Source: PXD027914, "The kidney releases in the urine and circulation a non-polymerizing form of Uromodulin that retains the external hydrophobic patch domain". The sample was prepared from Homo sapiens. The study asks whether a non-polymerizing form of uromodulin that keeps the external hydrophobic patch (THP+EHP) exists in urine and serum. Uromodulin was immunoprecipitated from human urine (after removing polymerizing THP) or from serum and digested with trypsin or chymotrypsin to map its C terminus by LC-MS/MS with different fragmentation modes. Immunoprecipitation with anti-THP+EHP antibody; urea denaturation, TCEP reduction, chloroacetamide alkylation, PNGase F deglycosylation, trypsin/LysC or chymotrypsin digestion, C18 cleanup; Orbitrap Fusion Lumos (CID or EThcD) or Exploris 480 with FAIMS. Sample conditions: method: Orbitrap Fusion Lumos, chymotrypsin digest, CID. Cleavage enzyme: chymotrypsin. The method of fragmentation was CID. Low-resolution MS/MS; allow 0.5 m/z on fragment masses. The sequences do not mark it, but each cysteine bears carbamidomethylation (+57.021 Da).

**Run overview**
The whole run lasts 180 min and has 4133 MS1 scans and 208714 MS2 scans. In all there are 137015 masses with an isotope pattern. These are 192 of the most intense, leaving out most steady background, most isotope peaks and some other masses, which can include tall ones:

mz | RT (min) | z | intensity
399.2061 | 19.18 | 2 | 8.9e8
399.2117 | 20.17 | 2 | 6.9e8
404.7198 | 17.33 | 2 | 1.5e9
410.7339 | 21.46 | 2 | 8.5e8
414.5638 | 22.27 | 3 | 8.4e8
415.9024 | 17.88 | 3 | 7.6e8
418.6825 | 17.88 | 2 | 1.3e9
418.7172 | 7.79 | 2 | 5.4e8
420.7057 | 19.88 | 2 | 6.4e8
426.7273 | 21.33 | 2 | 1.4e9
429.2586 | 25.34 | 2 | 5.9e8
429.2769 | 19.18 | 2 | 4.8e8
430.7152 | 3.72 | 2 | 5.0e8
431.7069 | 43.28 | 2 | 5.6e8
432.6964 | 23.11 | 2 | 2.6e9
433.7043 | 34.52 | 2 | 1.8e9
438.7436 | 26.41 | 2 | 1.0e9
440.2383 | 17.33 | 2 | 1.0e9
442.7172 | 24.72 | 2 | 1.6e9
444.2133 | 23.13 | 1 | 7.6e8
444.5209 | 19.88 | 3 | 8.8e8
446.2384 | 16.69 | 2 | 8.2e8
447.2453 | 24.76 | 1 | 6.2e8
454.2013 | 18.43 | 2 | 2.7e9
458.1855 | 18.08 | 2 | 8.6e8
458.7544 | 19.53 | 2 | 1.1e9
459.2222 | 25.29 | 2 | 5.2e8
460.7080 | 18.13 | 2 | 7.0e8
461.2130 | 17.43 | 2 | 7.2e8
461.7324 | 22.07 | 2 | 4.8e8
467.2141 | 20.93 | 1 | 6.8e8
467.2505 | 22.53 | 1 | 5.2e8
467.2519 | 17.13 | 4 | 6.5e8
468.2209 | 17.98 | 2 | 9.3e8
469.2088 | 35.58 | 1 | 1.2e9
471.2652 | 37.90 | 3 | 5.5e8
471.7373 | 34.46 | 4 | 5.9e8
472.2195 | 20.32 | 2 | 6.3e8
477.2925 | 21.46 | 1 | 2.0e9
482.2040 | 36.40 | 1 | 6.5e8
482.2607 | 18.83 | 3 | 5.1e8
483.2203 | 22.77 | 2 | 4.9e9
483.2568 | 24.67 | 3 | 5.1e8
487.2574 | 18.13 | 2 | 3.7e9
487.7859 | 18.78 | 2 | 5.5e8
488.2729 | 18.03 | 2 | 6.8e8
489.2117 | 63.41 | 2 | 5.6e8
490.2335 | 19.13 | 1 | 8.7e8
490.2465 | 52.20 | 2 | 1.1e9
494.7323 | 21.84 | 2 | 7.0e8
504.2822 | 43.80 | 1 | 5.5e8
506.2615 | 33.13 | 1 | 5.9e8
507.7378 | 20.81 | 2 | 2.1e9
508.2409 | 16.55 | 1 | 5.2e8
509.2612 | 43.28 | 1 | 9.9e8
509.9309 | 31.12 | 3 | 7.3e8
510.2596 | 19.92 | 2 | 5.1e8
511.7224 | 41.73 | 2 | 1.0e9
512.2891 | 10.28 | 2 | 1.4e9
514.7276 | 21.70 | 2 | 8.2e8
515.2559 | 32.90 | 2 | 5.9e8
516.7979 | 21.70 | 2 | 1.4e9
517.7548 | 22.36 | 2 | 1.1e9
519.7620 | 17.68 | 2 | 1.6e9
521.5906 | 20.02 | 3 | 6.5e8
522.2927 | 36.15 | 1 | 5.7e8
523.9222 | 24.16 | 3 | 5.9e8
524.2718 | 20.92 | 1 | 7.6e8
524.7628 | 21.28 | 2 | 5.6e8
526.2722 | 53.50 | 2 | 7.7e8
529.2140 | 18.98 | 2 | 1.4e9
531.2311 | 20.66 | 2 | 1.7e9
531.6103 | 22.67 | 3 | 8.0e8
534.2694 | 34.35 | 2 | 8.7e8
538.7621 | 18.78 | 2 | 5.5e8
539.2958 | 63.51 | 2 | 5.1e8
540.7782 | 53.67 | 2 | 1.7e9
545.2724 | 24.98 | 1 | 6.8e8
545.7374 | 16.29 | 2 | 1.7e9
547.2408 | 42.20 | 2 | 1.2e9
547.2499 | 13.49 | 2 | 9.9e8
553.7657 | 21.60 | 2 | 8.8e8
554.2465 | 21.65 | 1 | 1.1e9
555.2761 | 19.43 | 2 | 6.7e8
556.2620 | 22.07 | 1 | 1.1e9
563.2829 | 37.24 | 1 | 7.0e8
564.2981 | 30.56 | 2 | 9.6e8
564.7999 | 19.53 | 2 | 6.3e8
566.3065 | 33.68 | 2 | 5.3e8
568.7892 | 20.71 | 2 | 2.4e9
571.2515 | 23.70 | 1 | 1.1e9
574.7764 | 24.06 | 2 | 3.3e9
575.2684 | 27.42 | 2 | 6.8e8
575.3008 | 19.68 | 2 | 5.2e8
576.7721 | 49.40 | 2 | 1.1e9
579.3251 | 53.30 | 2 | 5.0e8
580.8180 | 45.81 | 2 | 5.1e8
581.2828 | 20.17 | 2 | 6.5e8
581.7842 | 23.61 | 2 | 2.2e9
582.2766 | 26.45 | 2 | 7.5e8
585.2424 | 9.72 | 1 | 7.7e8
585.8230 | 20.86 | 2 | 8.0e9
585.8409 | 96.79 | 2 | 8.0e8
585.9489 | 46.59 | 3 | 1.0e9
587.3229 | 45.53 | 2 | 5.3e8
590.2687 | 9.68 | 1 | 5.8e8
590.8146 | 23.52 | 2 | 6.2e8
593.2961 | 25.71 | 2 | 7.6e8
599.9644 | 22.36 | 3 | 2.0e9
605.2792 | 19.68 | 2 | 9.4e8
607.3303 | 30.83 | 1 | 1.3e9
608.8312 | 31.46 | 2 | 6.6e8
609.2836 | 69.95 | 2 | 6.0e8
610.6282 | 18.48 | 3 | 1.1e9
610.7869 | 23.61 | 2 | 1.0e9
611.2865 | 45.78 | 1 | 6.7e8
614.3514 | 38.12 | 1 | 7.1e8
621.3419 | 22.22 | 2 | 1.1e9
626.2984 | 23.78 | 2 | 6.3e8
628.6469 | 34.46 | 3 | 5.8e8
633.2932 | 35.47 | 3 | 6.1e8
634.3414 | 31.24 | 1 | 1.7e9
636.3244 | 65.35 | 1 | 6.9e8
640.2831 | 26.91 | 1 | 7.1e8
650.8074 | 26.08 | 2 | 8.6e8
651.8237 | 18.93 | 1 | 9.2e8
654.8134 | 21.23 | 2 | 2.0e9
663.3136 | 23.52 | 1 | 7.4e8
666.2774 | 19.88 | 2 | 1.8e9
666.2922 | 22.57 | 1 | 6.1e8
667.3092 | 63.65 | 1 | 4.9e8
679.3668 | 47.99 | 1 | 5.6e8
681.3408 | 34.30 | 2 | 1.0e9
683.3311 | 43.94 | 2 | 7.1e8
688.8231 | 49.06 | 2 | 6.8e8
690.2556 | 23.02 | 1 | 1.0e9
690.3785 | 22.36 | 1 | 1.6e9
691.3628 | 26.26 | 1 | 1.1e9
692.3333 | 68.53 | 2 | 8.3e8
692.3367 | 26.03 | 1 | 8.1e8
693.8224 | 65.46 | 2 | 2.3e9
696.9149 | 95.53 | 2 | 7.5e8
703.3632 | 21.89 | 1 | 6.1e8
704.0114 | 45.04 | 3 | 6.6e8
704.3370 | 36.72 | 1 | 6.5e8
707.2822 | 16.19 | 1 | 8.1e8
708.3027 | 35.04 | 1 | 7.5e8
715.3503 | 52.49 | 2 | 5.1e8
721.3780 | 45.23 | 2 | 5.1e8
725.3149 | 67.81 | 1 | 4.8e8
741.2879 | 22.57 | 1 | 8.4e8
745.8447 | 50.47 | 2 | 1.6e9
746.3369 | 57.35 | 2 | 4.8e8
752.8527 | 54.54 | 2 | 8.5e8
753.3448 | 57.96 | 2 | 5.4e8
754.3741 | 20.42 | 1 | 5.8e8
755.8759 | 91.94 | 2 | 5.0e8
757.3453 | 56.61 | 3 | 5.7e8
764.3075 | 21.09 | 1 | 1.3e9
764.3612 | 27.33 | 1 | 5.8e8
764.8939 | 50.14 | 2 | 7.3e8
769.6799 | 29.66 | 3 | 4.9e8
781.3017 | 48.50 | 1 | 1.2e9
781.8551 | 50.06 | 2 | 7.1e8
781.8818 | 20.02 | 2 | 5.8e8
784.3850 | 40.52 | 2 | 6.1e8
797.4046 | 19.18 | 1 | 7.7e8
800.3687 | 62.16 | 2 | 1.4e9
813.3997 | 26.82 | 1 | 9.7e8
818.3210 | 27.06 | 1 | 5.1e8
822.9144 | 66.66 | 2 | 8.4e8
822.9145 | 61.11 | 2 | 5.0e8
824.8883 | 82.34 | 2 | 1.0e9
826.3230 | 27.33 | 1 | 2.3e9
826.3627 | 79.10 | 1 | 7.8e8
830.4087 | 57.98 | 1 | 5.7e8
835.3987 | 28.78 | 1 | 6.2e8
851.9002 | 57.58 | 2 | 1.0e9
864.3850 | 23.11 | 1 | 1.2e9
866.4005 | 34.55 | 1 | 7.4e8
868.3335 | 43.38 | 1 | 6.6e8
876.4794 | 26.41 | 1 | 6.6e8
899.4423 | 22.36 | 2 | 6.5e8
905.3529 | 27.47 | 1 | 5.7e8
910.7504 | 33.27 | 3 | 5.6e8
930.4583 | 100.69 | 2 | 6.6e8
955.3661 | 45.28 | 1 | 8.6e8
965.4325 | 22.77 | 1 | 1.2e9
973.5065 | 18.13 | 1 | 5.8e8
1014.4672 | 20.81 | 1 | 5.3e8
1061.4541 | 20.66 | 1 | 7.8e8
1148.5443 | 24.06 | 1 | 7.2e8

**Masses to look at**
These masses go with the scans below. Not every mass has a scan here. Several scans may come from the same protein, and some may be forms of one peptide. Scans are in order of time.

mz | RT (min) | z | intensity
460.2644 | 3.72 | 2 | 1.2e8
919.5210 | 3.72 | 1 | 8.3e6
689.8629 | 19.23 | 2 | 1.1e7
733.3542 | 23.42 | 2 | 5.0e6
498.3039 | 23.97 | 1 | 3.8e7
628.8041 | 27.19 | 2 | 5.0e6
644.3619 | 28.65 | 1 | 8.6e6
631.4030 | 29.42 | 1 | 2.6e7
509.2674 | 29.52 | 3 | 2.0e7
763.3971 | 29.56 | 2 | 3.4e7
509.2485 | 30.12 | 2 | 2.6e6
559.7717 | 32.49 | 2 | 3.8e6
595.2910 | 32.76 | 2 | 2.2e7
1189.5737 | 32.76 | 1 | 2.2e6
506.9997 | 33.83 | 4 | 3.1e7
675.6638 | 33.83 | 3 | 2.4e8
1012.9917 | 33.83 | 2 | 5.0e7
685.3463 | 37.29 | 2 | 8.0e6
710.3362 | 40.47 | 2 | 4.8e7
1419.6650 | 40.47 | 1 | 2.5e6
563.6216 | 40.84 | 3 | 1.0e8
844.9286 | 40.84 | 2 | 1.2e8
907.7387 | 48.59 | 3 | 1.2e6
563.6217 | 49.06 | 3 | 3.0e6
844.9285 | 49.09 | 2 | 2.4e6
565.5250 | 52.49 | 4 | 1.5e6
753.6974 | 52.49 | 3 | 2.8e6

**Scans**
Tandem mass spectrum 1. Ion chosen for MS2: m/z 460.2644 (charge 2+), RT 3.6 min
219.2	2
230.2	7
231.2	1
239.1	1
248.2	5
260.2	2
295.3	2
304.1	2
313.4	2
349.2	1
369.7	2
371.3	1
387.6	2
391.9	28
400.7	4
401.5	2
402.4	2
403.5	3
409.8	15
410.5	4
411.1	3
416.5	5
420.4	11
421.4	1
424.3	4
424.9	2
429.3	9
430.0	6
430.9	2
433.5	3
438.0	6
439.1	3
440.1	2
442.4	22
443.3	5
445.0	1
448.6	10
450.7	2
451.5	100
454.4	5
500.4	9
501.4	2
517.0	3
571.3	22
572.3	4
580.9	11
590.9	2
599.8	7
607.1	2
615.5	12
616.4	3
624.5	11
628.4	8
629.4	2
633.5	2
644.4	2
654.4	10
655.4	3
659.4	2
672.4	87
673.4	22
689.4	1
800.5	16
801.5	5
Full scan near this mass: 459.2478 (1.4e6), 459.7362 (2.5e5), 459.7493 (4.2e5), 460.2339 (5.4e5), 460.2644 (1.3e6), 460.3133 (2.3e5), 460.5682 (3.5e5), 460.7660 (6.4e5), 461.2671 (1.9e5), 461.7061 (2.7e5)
Likeliest peptide: RITEATKT, very high
Annotation:
m/z 451.5: precursor-H2O++
m/z 672.4: b6+
m/z 571.3: b5+
m/z 673.4: b6+ 13C
m/z 800.5: b7+
m/z 420.4: y4+
m/z 654.4: b6-H2O+
m/z 500.4: b4+
m/z 230.2: y2-H2O+
m/z 801.5: b7+ 13C
m/z 248.2: y2+
m/z 572.3: b5+ 13C
m/z 501.4: b4+ 13C
m/z 421.4: y4+ 13C

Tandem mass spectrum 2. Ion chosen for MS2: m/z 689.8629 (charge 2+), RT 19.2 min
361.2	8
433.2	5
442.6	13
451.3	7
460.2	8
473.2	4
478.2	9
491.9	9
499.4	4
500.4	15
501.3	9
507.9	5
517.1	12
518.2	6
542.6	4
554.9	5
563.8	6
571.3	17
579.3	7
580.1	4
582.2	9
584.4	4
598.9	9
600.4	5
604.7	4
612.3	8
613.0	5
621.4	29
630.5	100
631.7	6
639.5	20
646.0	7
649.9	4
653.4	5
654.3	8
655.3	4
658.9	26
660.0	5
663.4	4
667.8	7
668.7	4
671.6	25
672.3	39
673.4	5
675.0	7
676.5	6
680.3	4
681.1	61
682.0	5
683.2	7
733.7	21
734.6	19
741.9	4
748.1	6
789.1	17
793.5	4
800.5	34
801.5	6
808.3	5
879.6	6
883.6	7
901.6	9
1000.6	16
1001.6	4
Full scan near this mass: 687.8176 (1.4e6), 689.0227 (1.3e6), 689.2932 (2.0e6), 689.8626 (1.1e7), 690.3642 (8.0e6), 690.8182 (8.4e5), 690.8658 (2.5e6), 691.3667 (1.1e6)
Compared with scan 1, the neutral mass is about 459.20 Da heavier. Recurring here: that scan's b4+, b5+, b6+ and b7+.
Likeliest peptide: RITEATKTVGSDT, very high
Annotation:
m/z 630.5: b12++
m/z 681.1: precursor-H2O++
m/z 672.3: b6+
m/z 800.5: b7+
m/z 571.3: b5+
m/z 1000.6: b9+
m/z 500.4: b4+
m/z 901.6: b8+
m/z 478.2: y5+
m/z 612.3: y12++
m/z 460.2: y5-H2O+
m/z 361.2: y4-H2O+
m/z 654.3: b6-H2O+
m/z 579.3: y6+
m/z 801.5: b7+ 13C
m/z 808.3: y8+
m/z 673.4: b6+ 13C
m/z 1001.6: b9+ 13C

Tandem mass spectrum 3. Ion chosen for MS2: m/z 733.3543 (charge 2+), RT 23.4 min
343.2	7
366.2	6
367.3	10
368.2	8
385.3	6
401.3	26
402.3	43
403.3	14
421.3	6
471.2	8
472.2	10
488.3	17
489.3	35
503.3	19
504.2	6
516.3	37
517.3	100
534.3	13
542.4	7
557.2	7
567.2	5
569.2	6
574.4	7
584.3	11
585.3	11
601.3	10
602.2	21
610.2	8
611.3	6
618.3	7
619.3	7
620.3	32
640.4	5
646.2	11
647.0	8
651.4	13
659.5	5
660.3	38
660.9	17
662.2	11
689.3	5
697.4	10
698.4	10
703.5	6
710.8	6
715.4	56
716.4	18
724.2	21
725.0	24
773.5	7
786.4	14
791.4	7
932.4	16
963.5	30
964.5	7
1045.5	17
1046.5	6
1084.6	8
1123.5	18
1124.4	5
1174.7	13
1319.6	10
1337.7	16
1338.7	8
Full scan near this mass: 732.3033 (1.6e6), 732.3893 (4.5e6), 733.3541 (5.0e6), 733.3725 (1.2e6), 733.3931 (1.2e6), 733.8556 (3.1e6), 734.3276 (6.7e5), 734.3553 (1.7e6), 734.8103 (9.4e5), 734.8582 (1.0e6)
Likeliest peptide: KYEIKEGDCPVQ, very high
Annotation:
m/z 517.3: b4-NH3+
m/z 660.3: b11++ or y11-H2O++
m/z 516.3: b4-H2O+
m/z 963.5: b8+
m/z 503.3: y4+
m/z 1123.5: b9+
m/z 1045.5: y9+
m/z 1337.7: y11+
m/z 932.4: y8+
m/z 786.4: y7-H2O+
m/z 534.3: b4+
m/z 1174.7: y10+
m/z 601.3: y5-NH3+
m/z 1319.6: b11+
m/z 1338.7: y11+ 13C
m/z 343.2: y3+
m/z 618.3: y5+
m/z 964.5: b8+ 13C
m/z 773.5: b6-H2O+
m/z 791.4: b6+
m/z 421.3: b3+
m/z 504.2: y4+ 13C
m/z 1046.5: y9+ 13C
m/z 1124.4: b9+ 13C

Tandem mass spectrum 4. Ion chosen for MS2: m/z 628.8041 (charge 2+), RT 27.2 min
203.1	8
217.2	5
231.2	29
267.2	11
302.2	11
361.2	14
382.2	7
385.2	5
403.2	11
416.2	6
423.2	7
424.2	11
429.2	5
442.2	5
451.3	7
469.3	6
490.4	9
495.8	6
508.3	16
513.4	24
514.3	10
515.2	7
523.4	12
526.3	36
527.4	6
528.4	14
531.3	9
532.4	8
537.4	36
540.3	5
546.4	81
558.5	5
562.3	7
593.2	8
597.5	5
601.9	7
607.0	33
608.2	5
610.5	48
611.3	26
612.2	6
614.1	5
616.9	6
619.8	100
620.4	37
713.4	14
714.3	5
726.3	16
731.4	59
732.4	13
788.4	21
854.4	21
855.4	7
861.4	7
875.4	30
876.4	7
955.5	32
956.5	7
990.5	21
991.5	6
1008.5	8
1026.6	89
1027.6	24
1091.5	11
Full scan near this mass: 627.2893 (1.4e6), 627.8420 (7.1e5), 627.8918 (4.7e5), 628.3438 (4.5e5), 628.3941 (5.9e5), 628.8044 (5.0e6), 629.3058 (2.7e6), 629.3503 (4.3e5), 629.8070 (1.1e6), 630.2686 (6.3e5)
Likeliest peptide: TEATKTVGSDTF, very high
Annotation:
m/z 619.8: precursor-H2O++
m/z 1026.6: y10+
m/z 546.4: b11++
m/z 731.4: b7+
m/z 526.3: y5+
m/z 955.5: y9+
m/z 875.4: b9+
m/z 231.2: b2+
m/z 1027.6: y10+ 13C
m/z 513.4: b5-H2O+
m/z 854.4: y8+
m/z 788.4: b8+
m/z 990.5: b10+
m/z 508.3: y5-H2O+
m/z 726.3: y7+
m/z 713.4: b7-H2O+
m/z 732.4: b7+ 13C
m/z 403.2: b4+
m/z 302.2: b3+
m/z 1091.5: b11+
m/z 267.2: y2+
m/z 531.3: b5+
m/z 1008.5: y10-H2O+
m/z 203.1: a2+
m/z 382.2: y3+
m/z 876.4: b9+ 13C
m/z 855.4: y8+ 13C
m/z 956.5: y9+ 13C
m/z 451.3: y4-H2O+
m/z 469.3: y4+
m/z 991.5: b10+ 13C
m/z 527.4: y5+ 13C
m/z 714.3: b7-H2O+ 13C
m/z 385.2: b4-H2O+

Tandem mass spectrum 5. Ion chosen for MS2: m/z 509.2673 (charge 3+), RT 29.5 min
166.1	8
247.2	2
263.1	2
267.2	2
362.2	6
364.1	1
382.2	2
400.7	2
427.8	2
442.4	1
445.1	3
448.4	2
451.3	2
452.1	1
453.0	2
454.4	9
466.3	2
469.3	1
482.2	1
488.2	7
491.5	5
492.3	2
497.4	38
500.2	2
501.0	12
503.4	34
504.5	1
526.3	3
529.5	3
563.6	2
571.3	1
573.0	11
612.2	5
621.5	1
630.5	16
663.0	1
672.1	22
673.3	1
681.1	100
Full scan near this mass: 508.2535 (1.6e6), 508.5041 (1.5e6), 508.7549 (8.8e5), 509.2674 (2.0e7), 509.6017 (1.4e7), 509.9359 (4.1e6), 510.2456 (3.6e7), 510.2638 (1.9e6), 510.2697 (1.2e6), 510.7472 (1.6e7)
Compared with scan 4, the neutral mass is about 269.19 Da heavier. The peaks in common include scan 4's y2+, y3+ and y5+. Shifted by that mass, divided by the ion's charge: scan 4's b2+ to 500.2 (b4+ here), b11++ to 681.1 (b13++ here).
Likeliest peptide: RITEATKTVGSDTF, very high
Annotation:
m/z 681.1: b13++
m/z 503.4: precursor-H2O+++
m/z 672.1: b13-H2O++
m/z 630.5: b12++
m/z 501.0: b9++
m/z 573.0: b11++
m/z 454.4: b13+++
m/z 166.1: y1+
m/z 526.3: y5+
m/z 529.5: b10++
m/z 382.2: y3+
m/z 500.2: b4+
m/z 267.2: y2+

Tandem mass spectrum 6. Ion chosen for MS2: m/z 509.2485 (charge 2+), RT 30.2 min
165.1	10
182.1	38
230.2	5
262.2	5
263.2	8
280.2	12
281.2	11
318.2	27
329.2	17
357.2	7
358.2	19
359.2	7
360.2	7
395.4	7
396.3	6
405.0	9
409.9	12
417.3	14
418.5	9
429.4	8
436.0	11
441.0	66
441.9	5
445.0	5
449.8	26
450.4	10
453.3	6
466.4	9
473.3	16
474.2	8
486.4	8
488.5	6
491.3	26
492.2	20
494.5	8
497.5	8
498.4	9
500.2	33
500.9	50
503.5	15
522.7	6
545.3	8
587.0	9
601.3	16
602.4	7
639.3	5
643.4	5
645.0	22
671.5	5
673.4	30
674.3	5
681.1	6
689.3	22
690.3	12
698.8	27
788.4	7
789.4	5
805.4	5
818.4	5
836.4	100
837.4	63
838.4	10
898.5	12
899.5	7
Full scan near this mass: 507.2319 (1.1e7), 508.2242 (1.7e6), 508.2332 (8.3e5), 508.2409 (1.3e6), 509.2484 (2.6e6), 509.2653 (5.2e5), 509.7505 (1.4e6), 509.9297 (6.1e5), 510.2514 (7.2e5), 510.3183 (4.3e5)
Likeliest peptide: KTVGSDTFY, very high
Annotation:
m/z 836.4: b8+
m/z 837.4: b8+ 13C
m/z 182.1: y1+
m/z 500.2: precursor-H2O++
m/z 689.3: b7+ or y6+
m/z 329.2: y2+ or b3+
m/z 473.3: b5+
m/z 545.3: y4+
m/z 788.4: y7+
m/z 818.4: b8-H2O+
m/z 230.2: b2+

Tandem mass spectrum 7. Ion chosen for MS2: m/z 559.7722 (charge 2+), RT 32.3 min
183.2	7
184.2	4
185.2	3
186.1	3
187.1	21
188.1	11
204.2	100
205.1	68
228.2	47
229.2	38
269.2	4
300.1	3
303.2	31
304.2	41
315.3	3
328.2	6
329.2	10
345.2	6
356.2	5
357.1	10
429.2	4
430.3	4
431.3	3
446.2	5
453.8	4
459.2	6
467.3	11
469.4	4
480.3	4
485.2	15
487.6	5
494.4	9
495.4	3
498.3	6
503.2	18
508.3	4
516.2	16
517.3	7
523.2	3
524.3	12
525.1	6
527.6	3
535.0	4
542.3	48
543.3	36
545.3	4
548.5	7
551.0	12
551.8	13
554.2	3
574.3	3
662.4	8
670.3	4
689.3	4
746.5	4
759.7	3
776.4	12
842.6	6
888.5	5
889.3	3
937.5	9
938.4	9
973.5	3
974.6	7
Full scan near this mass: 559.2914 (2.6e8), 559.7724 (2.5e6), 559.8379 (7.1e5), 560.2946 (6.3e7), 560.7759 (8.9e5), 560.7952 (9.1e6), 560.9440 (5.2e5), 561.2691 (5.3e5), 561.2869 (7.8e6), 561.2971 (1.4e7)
Against scan 6, the neutral mass is about 101.05 Da heavier. Recurring here: scan 6's y4+. Shifted by that mass: scan 6's b5+ to 574.3 (b6+ here), b8+ to 937.5 (b9+ here).
Likeliest peptide: TKTVGSDTFY, high
Annotation:
m/z 303.2: a3+
m/z 551.0: precursor-H2O++
m/z 329.2: y2+
m/z 937.5: b9+
m/z 545.3: y4+
m/z 574.3: b6+

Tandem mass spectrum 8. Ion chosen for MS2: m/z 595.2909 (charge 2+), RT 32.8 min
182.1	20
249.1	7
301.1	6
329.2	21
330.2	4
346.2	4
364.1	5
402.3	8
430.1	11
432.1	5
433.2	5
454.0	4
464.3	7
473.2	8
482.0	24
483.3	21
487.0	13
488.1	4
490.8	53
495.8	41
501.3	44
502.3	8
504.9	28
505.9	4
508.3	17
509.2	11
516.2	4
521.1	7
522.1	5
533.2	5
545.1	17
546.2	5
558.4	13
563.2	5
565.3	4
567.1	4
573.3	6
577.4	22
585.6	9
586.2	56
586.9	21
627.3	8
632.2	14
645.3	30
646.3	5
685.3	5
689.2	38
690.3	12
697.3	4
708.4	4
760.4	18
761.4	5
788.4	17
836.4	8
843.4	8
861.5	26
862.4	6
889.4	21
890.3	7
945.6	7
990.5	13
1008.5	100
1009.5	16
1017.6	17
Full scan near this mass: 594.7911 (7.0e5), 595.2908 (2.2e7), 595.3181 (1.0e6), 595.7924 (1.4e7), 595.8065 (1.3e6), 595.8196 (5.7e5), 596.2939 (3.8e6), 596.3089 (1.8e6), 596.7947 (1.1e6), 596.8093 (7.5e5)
Relative to scan 7, this peptide measures about 71.04 Da heavier. Shared peaks include scan 7's y2+ and y4+. Moved by the same mass: that scan's b6+ to 645.3 (b7+ here), b9+ to 1008.5 (b10+ here).
Likeliest peptide: ATKTVGSDTFY, very high
Annotation:
m/z 1008.5: b10+
m/z 586.2: precursor-H2O++
m/z 501.3: b5+
m/z 495.8: b10-H2O++
m/z 689.2: y6+
m/z 645.3: b7+
m/z 504.9: b10++
m/z 861.5: b9+
m/z 889.4: y8+
m/z 483.3: b5-H2O+
m/z 329.2: y2+
m/z 182.1: y1+
m/z 760.4: b8+
m/z 545.1: y4+
m/z 1017.6: y9+
m/z 788.4: y7+
m/z 1009.5: b10+ 13C
m/z 632.2: y5+
m/z 558.4: b6+
m/z 990.5: b10-H2O+
m/z 690.3: y6+ 13C
m/z 430.1: y3+
m/z 402.3: b4+
m/z 502.3: b5+ 13C
m/z 627.3: b7-H2O+
m/z 843.4: b9-H2O+
m/z 890.3: y8+ 13C
m/z 301.1: b3+
m/z 862.4: b9+ 13C
m/z 646.3: b7+ 13C
m/z 546.2: y4+ 13C
m/z 761.4: b8+ 13C

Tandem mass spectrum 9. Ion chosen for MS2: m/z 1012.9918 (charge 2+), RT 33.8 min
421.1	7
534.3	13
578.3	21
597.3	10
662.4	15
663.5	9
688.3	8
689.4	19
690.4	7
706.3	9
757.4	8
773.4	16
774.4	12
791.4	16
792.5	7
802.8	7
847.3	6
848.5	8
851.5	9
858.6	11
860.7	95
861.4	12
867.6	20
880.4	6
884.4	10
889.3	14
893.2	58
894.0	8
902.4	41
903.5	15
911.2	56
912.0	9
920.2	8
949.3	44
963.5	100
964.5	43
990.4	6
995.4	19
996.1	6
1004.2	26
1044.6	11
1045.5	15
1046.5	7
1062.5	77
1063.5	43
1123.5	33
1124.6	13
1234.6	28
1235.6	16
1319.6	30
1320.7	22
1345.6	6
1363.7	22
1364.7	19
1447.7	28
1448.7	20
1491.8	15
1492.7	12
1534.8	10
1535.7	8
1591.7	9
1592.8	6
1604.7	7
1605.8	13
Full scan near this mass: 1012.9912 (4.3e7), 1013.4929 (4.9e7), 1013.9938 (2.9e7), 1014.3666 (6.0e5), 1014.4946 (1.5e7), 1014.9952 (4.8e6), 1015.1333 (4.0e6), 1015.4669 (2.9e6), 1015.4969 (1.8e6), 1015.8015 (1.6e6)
Relative to scan 3, this peptide measures about 559.28 Da heavier. Shared peaks include scan 3's b3+, b4+, b6+, b8+, b9+ and b11+. Shifted by that mass: scan 3's y3+ to 902.4 (y8+ here), y4+ to 1062.5 (y9+ here), y8+ to 1491.8 (y13+ here), y9+ to 1604.7 (y14+ here).
Likeliest peptide: KYEIKEGDCPVQSGKTW, very high
Annotation:
m/z 963.5: b8+
m/z 860.7: b15++
m/z 1062.5: y9+
m/z 911.2: b16++
m/z 949.3: y16++
m/z 964.5: b8+ 13C
m/z 1063.5: y9+ 13C
m/z 902.4: y8+
m/z 1123.5: b9+
m/z 1319.6: b11+
m/z 1447.7: b12+
m/z 1234.6: y11+
m/z 1004.2: precursor-H2O++
m/z 1320.7: b11+ 13C
m/z 1363.7: y12+
m/z 578.3: y5+
m/z 867.6: y15++
m/z 1448.7: b12+ 13C
m/z 689.4: y6-NH3+
m/z 1364.7: y12+ 13C
m/z 773.4: b6-H2O+
m/z 1235.6: y11+ 13C
m/z 791.4: b6+
m/z 662.4: b5+
m/z 1045.5: y9-NH3+
m/z 1491.8: y13+
m/z 903.5: y8+ 13C
m/z 534.3: b4+
m/z 1124.6: b9+ 13C
m/z 1492.7: y13+ 13C
m/z 1044.6: y9-H2O+
m/z 1534.8: b13+
m/z 706.3: y6+
m/z 663.5: b5+ 13C
m/z 1591.7: b14+
m/z 848.5: b7+
m/z 1535.7: b13+ 13C
m/z 688.3: y6-H2O+
m/z 1604.7: y14+
m/z 421.1: b3+
m/z 802.8: y14++
m/z 1046.5: y9-NH3+ 13C
m/z 690.4: y6-NH3+ 13C
m/z 792.5: b6+ 13C
m/z 1345.6: y12-H2O+
m/z 1592.8: b14+ 13C

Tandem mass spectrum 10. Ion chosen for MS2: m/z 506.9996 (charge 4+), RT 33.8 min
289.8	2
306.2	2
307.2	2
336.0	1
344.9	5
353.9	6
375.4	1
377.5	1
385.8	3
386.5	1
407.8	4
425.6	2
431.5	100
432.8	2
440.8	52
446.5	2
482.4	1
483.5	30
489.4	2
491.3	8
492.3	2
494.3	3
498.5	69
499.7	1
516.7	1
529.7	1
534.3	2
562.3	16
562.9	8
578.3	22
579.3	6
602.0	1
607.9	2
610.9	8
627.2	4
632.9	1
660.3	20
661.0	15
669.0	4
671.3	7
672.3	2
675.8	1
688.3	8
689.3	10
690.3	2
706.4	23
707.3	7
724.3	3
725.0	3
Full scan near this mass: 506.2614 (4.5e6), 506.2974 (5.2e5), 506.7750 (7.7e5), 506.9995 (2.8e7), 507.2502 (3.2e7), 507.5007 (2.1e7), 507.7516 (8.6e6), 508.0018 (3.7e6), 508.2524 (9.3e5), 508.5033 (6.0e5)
Likeliest peptide: KYEIKEGDCPVQSGKTW, very high
Annotation:
m/z 440.8: b11+++
m/z 483.5: b12+++
m/z 706.4: y6+
m/z 578.3: y5+
m/z 660.3: b11++
m/z 562.3: b9++
m/z 689.3: y6-NH3+
m/z 610.9: b10++
m/z 688.3: y6-H2O+
m/z 491.3: y4+
m/z 707.3: y6+ 13C
m/z 579.3: y5+ 13C
m/z 353.9: y6++
m/z 724.3: b12++
m/z 690.3: y6-NH3+ 13C
m/z 492.3: y4+ 13C

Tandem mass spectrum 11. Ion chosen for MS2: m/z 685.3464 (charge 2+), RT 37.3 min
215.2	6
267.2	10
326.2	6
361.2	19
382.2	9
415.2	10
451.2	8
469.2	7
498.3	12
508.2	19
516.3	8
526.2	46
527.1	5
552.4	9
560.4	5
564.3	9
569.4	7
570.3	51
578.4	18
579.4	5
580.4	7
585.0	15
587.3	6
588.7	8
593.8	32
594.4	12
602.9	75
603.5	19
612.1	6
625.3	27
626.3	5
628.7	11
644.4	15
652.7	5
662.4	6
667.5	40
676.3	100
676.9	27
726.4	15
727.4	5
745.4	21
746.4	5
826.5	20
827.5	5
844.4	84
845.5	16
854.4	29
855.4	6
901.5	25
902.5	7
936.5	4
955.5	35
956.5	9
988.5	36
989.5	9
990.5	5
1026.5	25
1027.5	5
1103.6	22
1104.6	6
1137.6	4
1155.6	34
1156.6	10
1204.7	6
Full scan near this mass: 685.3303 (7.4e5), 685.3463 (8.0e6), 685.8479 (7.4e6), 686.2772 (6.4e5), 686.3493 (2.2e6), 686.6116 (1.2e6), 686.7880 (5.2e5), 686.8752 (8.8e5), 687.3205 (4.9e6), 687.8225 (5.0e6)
Compared with scan 4, this peptide measures about 113.08 Da heavier. Recurring here: that scan's y2+, y3+, y4+, y5+, y7+, y8+, y9+ and y10+. Moved by the same mass: scan 4's b3+ to 415.2 (b4+ here), b4+ to 516.3 (b5+ here), b5+ to 644.4 (b6+ here), b7+ to 844.4 (b8+ here), b8+ to 901.5 (b9+ here).
Likeliest peptide: ITEATKTVGSDTF, very high
Annotation:
m/z 676.3: precursor-H2O++
m/z 844.4: b8+
m/z 602.9: b12++
m/z 526.2: y5+
m/z 988.5: b10+
m/z 955.5: y9+
m/z 1155.6: y11+
m/z 854.4: y8+
m/z 625.3: y6+
m/z 901.5: b9+
m/z 1026.5: y10+
m/z 1103.6: b11+
m/z 745.4: b7+
m/z 826.5: b8-H2O+
m/z 508.2: y5-H2O+
m/z 578.4: y11++
m/z 845.5: b8+ 13C
m/z 726.4: y7+
m/z 644.4: b6+
m/z 498.3: b5-H2O+
m/z 628.7: y12++
m/z 267.2: y2+
m/z 1156.6: y11+ 13C
m/z 415.2: b4+
m/z 552.4: b11++
m/z 382.2: y3+
m/z 989.5: b10+ 13C
m/z 956.5: y9+ 13C
m/z 516.3: b5+
m/z 451.2: y4-H2O+
m/z 569.4: y11-H2O++
m/z 469.2: y4+
m/z 902.5: b9+ 13C
m/z 1204.7: b12+
m/z 855.4: y8+ 13C
m/z 326.2: b3-H2O+
m/z 215.2: b2+
m/z 1104.6: b11+ 13C
m/z 527.1: y5+ 13C
m/z 746.4: b7+ 13C
m/z 1027.5: y10+ 13C
m/z 1137.6: y11-H2O+

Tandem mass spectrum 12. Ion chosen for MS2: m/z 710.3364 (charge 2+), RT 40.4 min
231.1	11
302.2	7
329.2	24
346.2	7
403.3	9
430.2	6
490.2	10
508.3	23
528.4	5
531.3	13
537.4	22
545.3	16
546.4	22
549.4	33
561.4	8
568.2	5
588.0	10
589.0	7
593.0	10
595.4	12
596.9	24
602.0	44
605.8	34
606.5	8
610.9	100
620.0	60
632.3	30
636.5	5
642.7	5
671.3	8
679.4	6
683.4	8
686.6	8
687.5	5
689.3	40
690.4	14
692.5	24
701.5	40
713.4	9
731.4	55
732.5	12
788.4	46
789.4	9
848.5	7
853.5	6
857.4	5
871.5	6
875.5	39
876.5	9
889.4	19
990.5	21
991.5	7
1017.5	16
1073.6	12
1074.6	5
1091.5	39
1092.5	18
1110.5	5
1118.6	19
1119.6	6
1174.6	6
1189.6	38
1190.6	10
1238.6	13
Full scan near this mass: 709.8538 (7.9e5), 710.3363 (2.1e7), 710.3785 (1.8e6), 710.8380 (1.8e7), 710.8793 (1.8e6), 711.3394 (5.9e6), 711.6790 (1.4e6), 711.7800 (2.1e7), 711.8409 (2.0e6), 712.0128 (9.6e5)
Relative to scan 4, the neutral mass is about 163.06 Da heavier. The peaks in common include that scan's b3+, b4+, b5+, b7+, b9+, b10+, b11+ and b11++. Moved by the same mass: scan 4's y2+ to 430.2 (y3+ here), y3+ to 545.3 (y4+ here), y5+ to 689.3 (y6+ here), y7+ to 889.4 (y8+ here), y8+ to 1017.5 (y9+ here).
Likeliest peptide: TEATKTVGSDTFY, very high
Annotation:
m/z 620.0: b12++
m/z 731.4: b7+
m/z 788.4: y7+
m/z 689.3: y6+
m/z 701.5: precursor-H2O++
m/z 1091.5: b11+
m/z 875.5: b9+
m/z 1189.6: y11+
m/z 632.3: b6+ or y5+
m/z 329.2: y2+
m/z 546.4: b11++
m/z 990.5: b10+
m/z 1118.6: y10+
m/z 889.4: y8+
m/z 1092.5: b11+ 13C
m/z 1017.5: y9+
m/z 545.3: y4+
m/z 690.4: y6+ 13C
m/z 1238.6: b12+
m/z 531.3: b5+
m/z 595.4: y11++
m/z 1073.6: b11-H2O+
m/z 732.5: b7+ 13C
m/z 231.1: b2+
m/z 1190.6: y11+ 13C
m/z 403.3: b4+
m/z 876.5: b9+ 13C
m/z 789.4: y7+ 13C
m/z 713.4: b7-H2O+
m/z 671.3: y6-H2O+
m/z 991.5: b10+ 13C
m/z 302.2: b3+
m/z 871.5: y8-H2O+
m/z 1119.6: y10+ 13C
m/z 430.2: y3+
m/z 857.4: b9-H2O+

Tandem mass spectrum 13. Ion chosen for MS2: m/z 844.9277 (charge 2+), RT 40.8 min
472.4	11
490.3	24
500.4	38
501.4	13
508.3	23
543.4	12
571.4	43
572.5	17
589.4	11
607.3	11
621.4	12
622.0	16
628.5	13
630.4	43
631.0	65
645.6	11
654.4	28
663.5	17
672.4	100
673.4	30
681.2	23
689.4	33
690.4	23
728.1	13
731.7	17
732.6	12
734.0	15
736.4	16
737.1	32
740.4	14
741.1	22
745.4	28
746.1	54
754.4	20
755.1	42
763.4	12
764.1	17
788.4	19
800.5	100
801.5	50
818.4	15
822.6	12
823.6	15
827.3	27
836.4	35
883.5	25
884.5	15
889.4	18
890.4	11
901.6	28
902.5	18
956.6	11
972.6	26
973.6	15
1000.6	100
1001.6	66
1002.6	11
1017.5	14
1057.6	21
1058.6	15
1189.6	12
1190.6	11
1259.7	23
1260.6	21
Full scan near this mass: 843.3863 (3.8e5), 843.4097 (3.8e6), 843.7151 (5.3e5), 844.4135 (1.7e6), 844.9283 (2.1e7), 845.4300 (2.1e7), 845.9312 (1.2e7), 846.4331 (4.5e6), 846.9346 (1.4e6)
Against scan 5, this peptide measures about 163.06 Da heavier. Shared peaks include scan 5's b4+ and b12++. Shifted by that mass: that scan's y5+ to 689.4 (y6+ here).
Likeliest peptide: RITEATKTVGSDTFY, very high
Annotation:
m/z 672.4: b6+
m/z 1000.6: b9+
m/z 800.5: b7+
m/z 1001.6: b9+ 13C
m/z 801.5: b7+ 13C
m/z 571.4: b5+
m/z 630.4: b12++
m/z 500.4: b4+
m/z 836.4: precursor-H2O++
m/z 689.4: y6+
m/z 673.4: b6+ 13C
m/z 901.6: b8+
m/z 654.4: b6-H2O+
m/z 883.5: b8-H2O+
m/z 1259.7: b12+
m/z 1260.6: b12+ 13C
m/z 1057.6: b10+
m/z 788.4: y7+
m/z 889.4: y8+
m/z 902.5: b8+ 13C
m/z 572.5: b5+ 13C
m/z 1058.6: b10+ 13C
m/z 1017.5: y9+
m/z 501.4: b4+ 13C
m/z 1189.6: y11+
m/z 543.4: a5+
m/z 890.4: y8+ 13C
m/z 1190.6: y11+ 13C
m/z 472.4: a4+

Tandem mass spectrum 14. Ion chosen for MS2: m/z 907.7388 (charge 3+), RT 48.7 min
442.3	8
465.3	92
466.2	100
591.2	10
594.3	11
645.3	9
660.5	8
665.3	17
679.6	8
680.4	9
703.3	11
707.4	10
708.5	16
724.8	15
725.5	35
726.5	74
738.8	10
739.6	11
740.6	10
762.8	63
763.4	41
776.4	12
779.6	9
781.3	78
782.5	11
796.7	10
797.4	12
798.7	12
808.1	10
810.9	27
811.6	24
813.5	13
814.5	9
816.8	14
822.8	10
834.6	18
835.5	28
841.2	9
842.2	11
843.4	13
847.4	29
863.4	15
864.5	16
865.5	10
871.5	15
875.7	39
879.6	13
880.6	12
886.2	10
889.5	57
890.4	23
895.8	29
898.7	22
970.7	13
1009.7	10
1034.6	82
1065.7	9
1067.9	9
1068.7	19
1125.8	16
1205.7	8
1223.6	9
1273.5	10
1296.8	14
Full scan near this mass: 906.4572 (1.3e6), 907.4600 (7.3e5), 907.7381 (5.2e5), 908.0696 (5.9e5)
Likeliest peptide: KYEIKEGDCPVQSGKTWQDCEY with an M+1 precursor, moderate
Annotation:
m/z 1125.8: b19++
m/z 1296.8: y21++
m/z 879.6: y14++
m/z 1273.5: y10+
m/z 796.7: b14++
m/z 1205.7: b20++
m/z 660.5: b11++

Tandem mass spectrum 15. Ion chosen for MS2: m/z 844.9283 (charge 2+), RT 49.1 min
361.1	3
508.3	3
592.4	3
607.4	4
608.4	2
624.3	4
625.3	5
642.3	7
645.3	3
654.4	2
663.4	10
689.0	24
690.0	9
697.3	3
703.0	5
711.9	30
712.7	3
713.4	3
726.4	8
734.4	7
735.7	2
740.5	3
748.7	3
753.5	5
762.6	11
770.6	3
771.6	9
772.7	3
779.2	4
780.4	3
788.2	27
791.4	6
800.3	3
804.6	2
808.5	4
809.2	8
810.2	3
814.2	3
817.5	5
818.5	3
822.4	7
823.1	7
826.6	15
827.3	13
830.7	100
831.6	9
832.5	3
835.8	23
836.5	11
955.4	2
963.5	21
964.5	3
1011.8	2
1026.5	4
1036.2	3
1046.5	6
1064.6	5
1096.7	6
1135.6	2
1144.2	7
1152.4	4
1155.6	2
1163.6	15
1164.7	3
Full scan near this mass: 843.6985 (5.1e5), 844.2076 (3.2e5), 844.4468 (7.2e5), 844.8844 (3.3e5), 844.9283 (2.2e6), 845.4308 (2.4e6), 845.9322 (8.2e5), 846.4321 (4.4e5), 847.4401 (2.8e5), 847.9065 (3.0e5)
Relative to scan 5, the neutral mass is about 163.06 Da heavier. Shifted by that mass, divided by the ion's charge: that scan's b4+ to 663.4 (b5+ here), b12++ to 711.9 (b13++ here), b13++ to 762.6 (b14++ here).
Likeliest peptide: YRITEATKTVGSDTF, very high
Annotation:
m/z 711.9: b13++
m/z 835.8: precursor-H2O++
m/z 963.5: b8+
m/z 1163.6: b10+
m/z 762.6: b14++
m/z 663.4: b5+
m/z 726.4: y7+
m/z 734.4: b6+
m/z 1046.5: b9-H2O+
m/z 1064.6: b9+
m/z 625.3: y6+
m/z 1026.5: y10+
m/z 607.4: y6-H2O+
m/z 508.3: y5-H2O+
m/z 1164.7: b10+ 13C
m/z 645.3: b5-H2O+
m/z 964.5: b8+ 13C
m/z 955.4: y9+
m/z 1155.6: y11+
m/z 1135.6: a10+

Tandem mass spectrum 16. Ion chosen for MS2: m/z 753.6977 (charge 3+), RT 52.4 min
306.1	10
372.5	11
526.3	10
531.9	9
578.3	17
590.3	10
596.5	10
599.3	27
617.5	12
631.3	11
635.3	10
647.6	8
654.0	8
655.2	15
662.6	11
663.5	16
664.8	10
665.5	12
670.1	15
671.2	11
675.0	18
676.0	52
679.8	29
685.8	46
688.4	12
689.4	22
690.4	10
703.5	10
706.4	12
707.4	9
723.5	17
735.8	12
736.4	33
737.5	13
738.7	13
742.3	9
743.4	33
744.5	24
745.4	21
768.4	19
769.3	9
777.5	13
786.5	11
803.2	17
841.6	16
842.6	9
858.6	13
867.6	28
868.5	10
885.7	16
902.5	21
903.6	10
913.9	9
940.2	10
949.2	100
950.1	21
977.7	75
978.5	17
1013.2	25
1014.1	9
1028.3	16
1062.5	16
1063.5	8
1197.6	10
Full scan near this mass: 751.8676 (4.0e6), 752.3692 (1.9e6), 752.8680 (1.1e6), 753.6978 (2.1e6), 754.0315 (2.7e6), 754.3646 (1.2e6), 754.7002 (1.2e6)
Relative to scan 10, the neutral mass is about 234.10 Da heavier. Recurring here: scan 10's y5+ and y6+. Shifted by that mass, divided by the ion's charge: scan 10's b11++ to 777.5 (b13++ here), b12++ to 841.6 (b14++ here).
Likeliest peptide: SFKYEIKEGDCPVQSGKTW, very high
Annotation:
m/z 949.2: y16++
m/z 977.7: b17++
m/z 676.0: y17+++
m/z 685.8: b18+++
m/z 867.6: y15++
m/z 599.3: b10++
m/z 1013.2: y17++
m/z 689.4: y6-NH3+
m/z 902.5: y8+
m/z 768.4: b6+
m/z 803.2: y14++
m/z 578.3: y5+
m/z 1028.3: b18++
m/z 841.6: b14++
m/z 1062.5: y9+
m/z 655.2: b5+
m/z 777.5: b13++
m/z 706.4: y6+
m/z 526.3: b4+
m/z 903.6: y8+ 13C
m/z 690.4: y6-NH3+ 13C
m/z 1197.6: b10+
m/z 306.1: y2+
m/z 531.9: y9++
m/z 769.3: b6+ 13C
m/z 1063.5: y9+ 13C

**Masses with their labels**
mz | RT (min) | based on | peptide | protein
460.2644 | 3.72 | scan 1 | RITEATKT | KNG1
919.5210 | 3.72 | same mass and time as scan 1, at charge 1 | RITEATKT | KNG1
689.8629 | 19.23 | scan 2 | RITEATKTVGSDT | KNG1
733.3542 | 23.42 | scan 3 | KYEIKEGDCPVQ | KNG1
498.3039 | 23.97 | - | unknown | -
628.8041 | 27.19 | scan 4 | TEATKTVGSDTF | KNG1
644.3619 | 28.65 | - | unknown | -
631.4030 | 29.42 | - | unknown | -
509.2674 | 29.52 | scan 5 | RITEATKTVGSDTF | KNG1
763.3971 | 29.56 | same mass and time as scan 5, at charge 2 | RITEATKTVGSDTF | KNG1
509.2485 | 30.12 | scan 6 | KTVGSDTFY | KNG1
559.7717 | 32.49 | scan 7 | TKTVGSDTFY | KNG1
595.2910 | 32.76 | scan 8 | ATKTVGSDTFY | KNG1
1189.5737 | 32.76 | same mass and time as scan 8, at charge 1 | ATKTVGSDTFY | KNG1
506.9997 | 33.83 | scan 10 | KYEIKEGDCPVQSGKTW | KNG1
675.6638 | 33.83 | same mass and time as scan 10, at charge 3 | KYEIKEGDCPVQSGKTW | KNG1
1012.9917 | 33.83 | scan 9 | KYEIKEGDCPVQSGKTW | KNG1
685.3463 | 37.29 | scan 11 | ITEATKTVGSDTF | KNG1
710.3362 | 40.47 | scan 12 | TEATKTVGSDTFY | KNG1
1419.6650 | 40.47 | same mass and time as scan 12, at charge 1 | TEATKTVGSDTFY | KNG1
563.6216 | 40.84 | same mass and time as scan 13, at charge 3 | RITEATKTVGSDTFY | KNG1
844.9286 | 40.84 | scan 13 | RITEATKTVGSDTFY | KNG1
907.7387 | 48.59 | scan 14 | KYEIKEGDCPVQSGKTWQDCEY with an M+1 precursor (uncertain) | KNG1, if the peptide is right
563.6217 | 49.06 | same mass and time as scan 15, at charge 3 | YRITEATKTVGSDTF | KNG1
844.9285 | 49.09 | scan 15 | YRITEATKTVGSDTF | KNG1
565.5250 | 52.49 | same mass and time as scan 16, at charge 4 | SFKYEIKEGDCPVQSGKTW | KNG1
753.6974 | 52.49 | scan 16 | SFKYEIKEGDCPVQSGKTW | KNG1

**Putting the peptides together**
- Scans 1, 2, 3, 4, 5, 6, 7, 8, 9, 10, 11, 12, 13, 15 and 16: 14 peptides of Kininogen-1 (KNG1, P01042). These scans cover residues 57-91 of its 644 residues. Scan 14 may belong here too.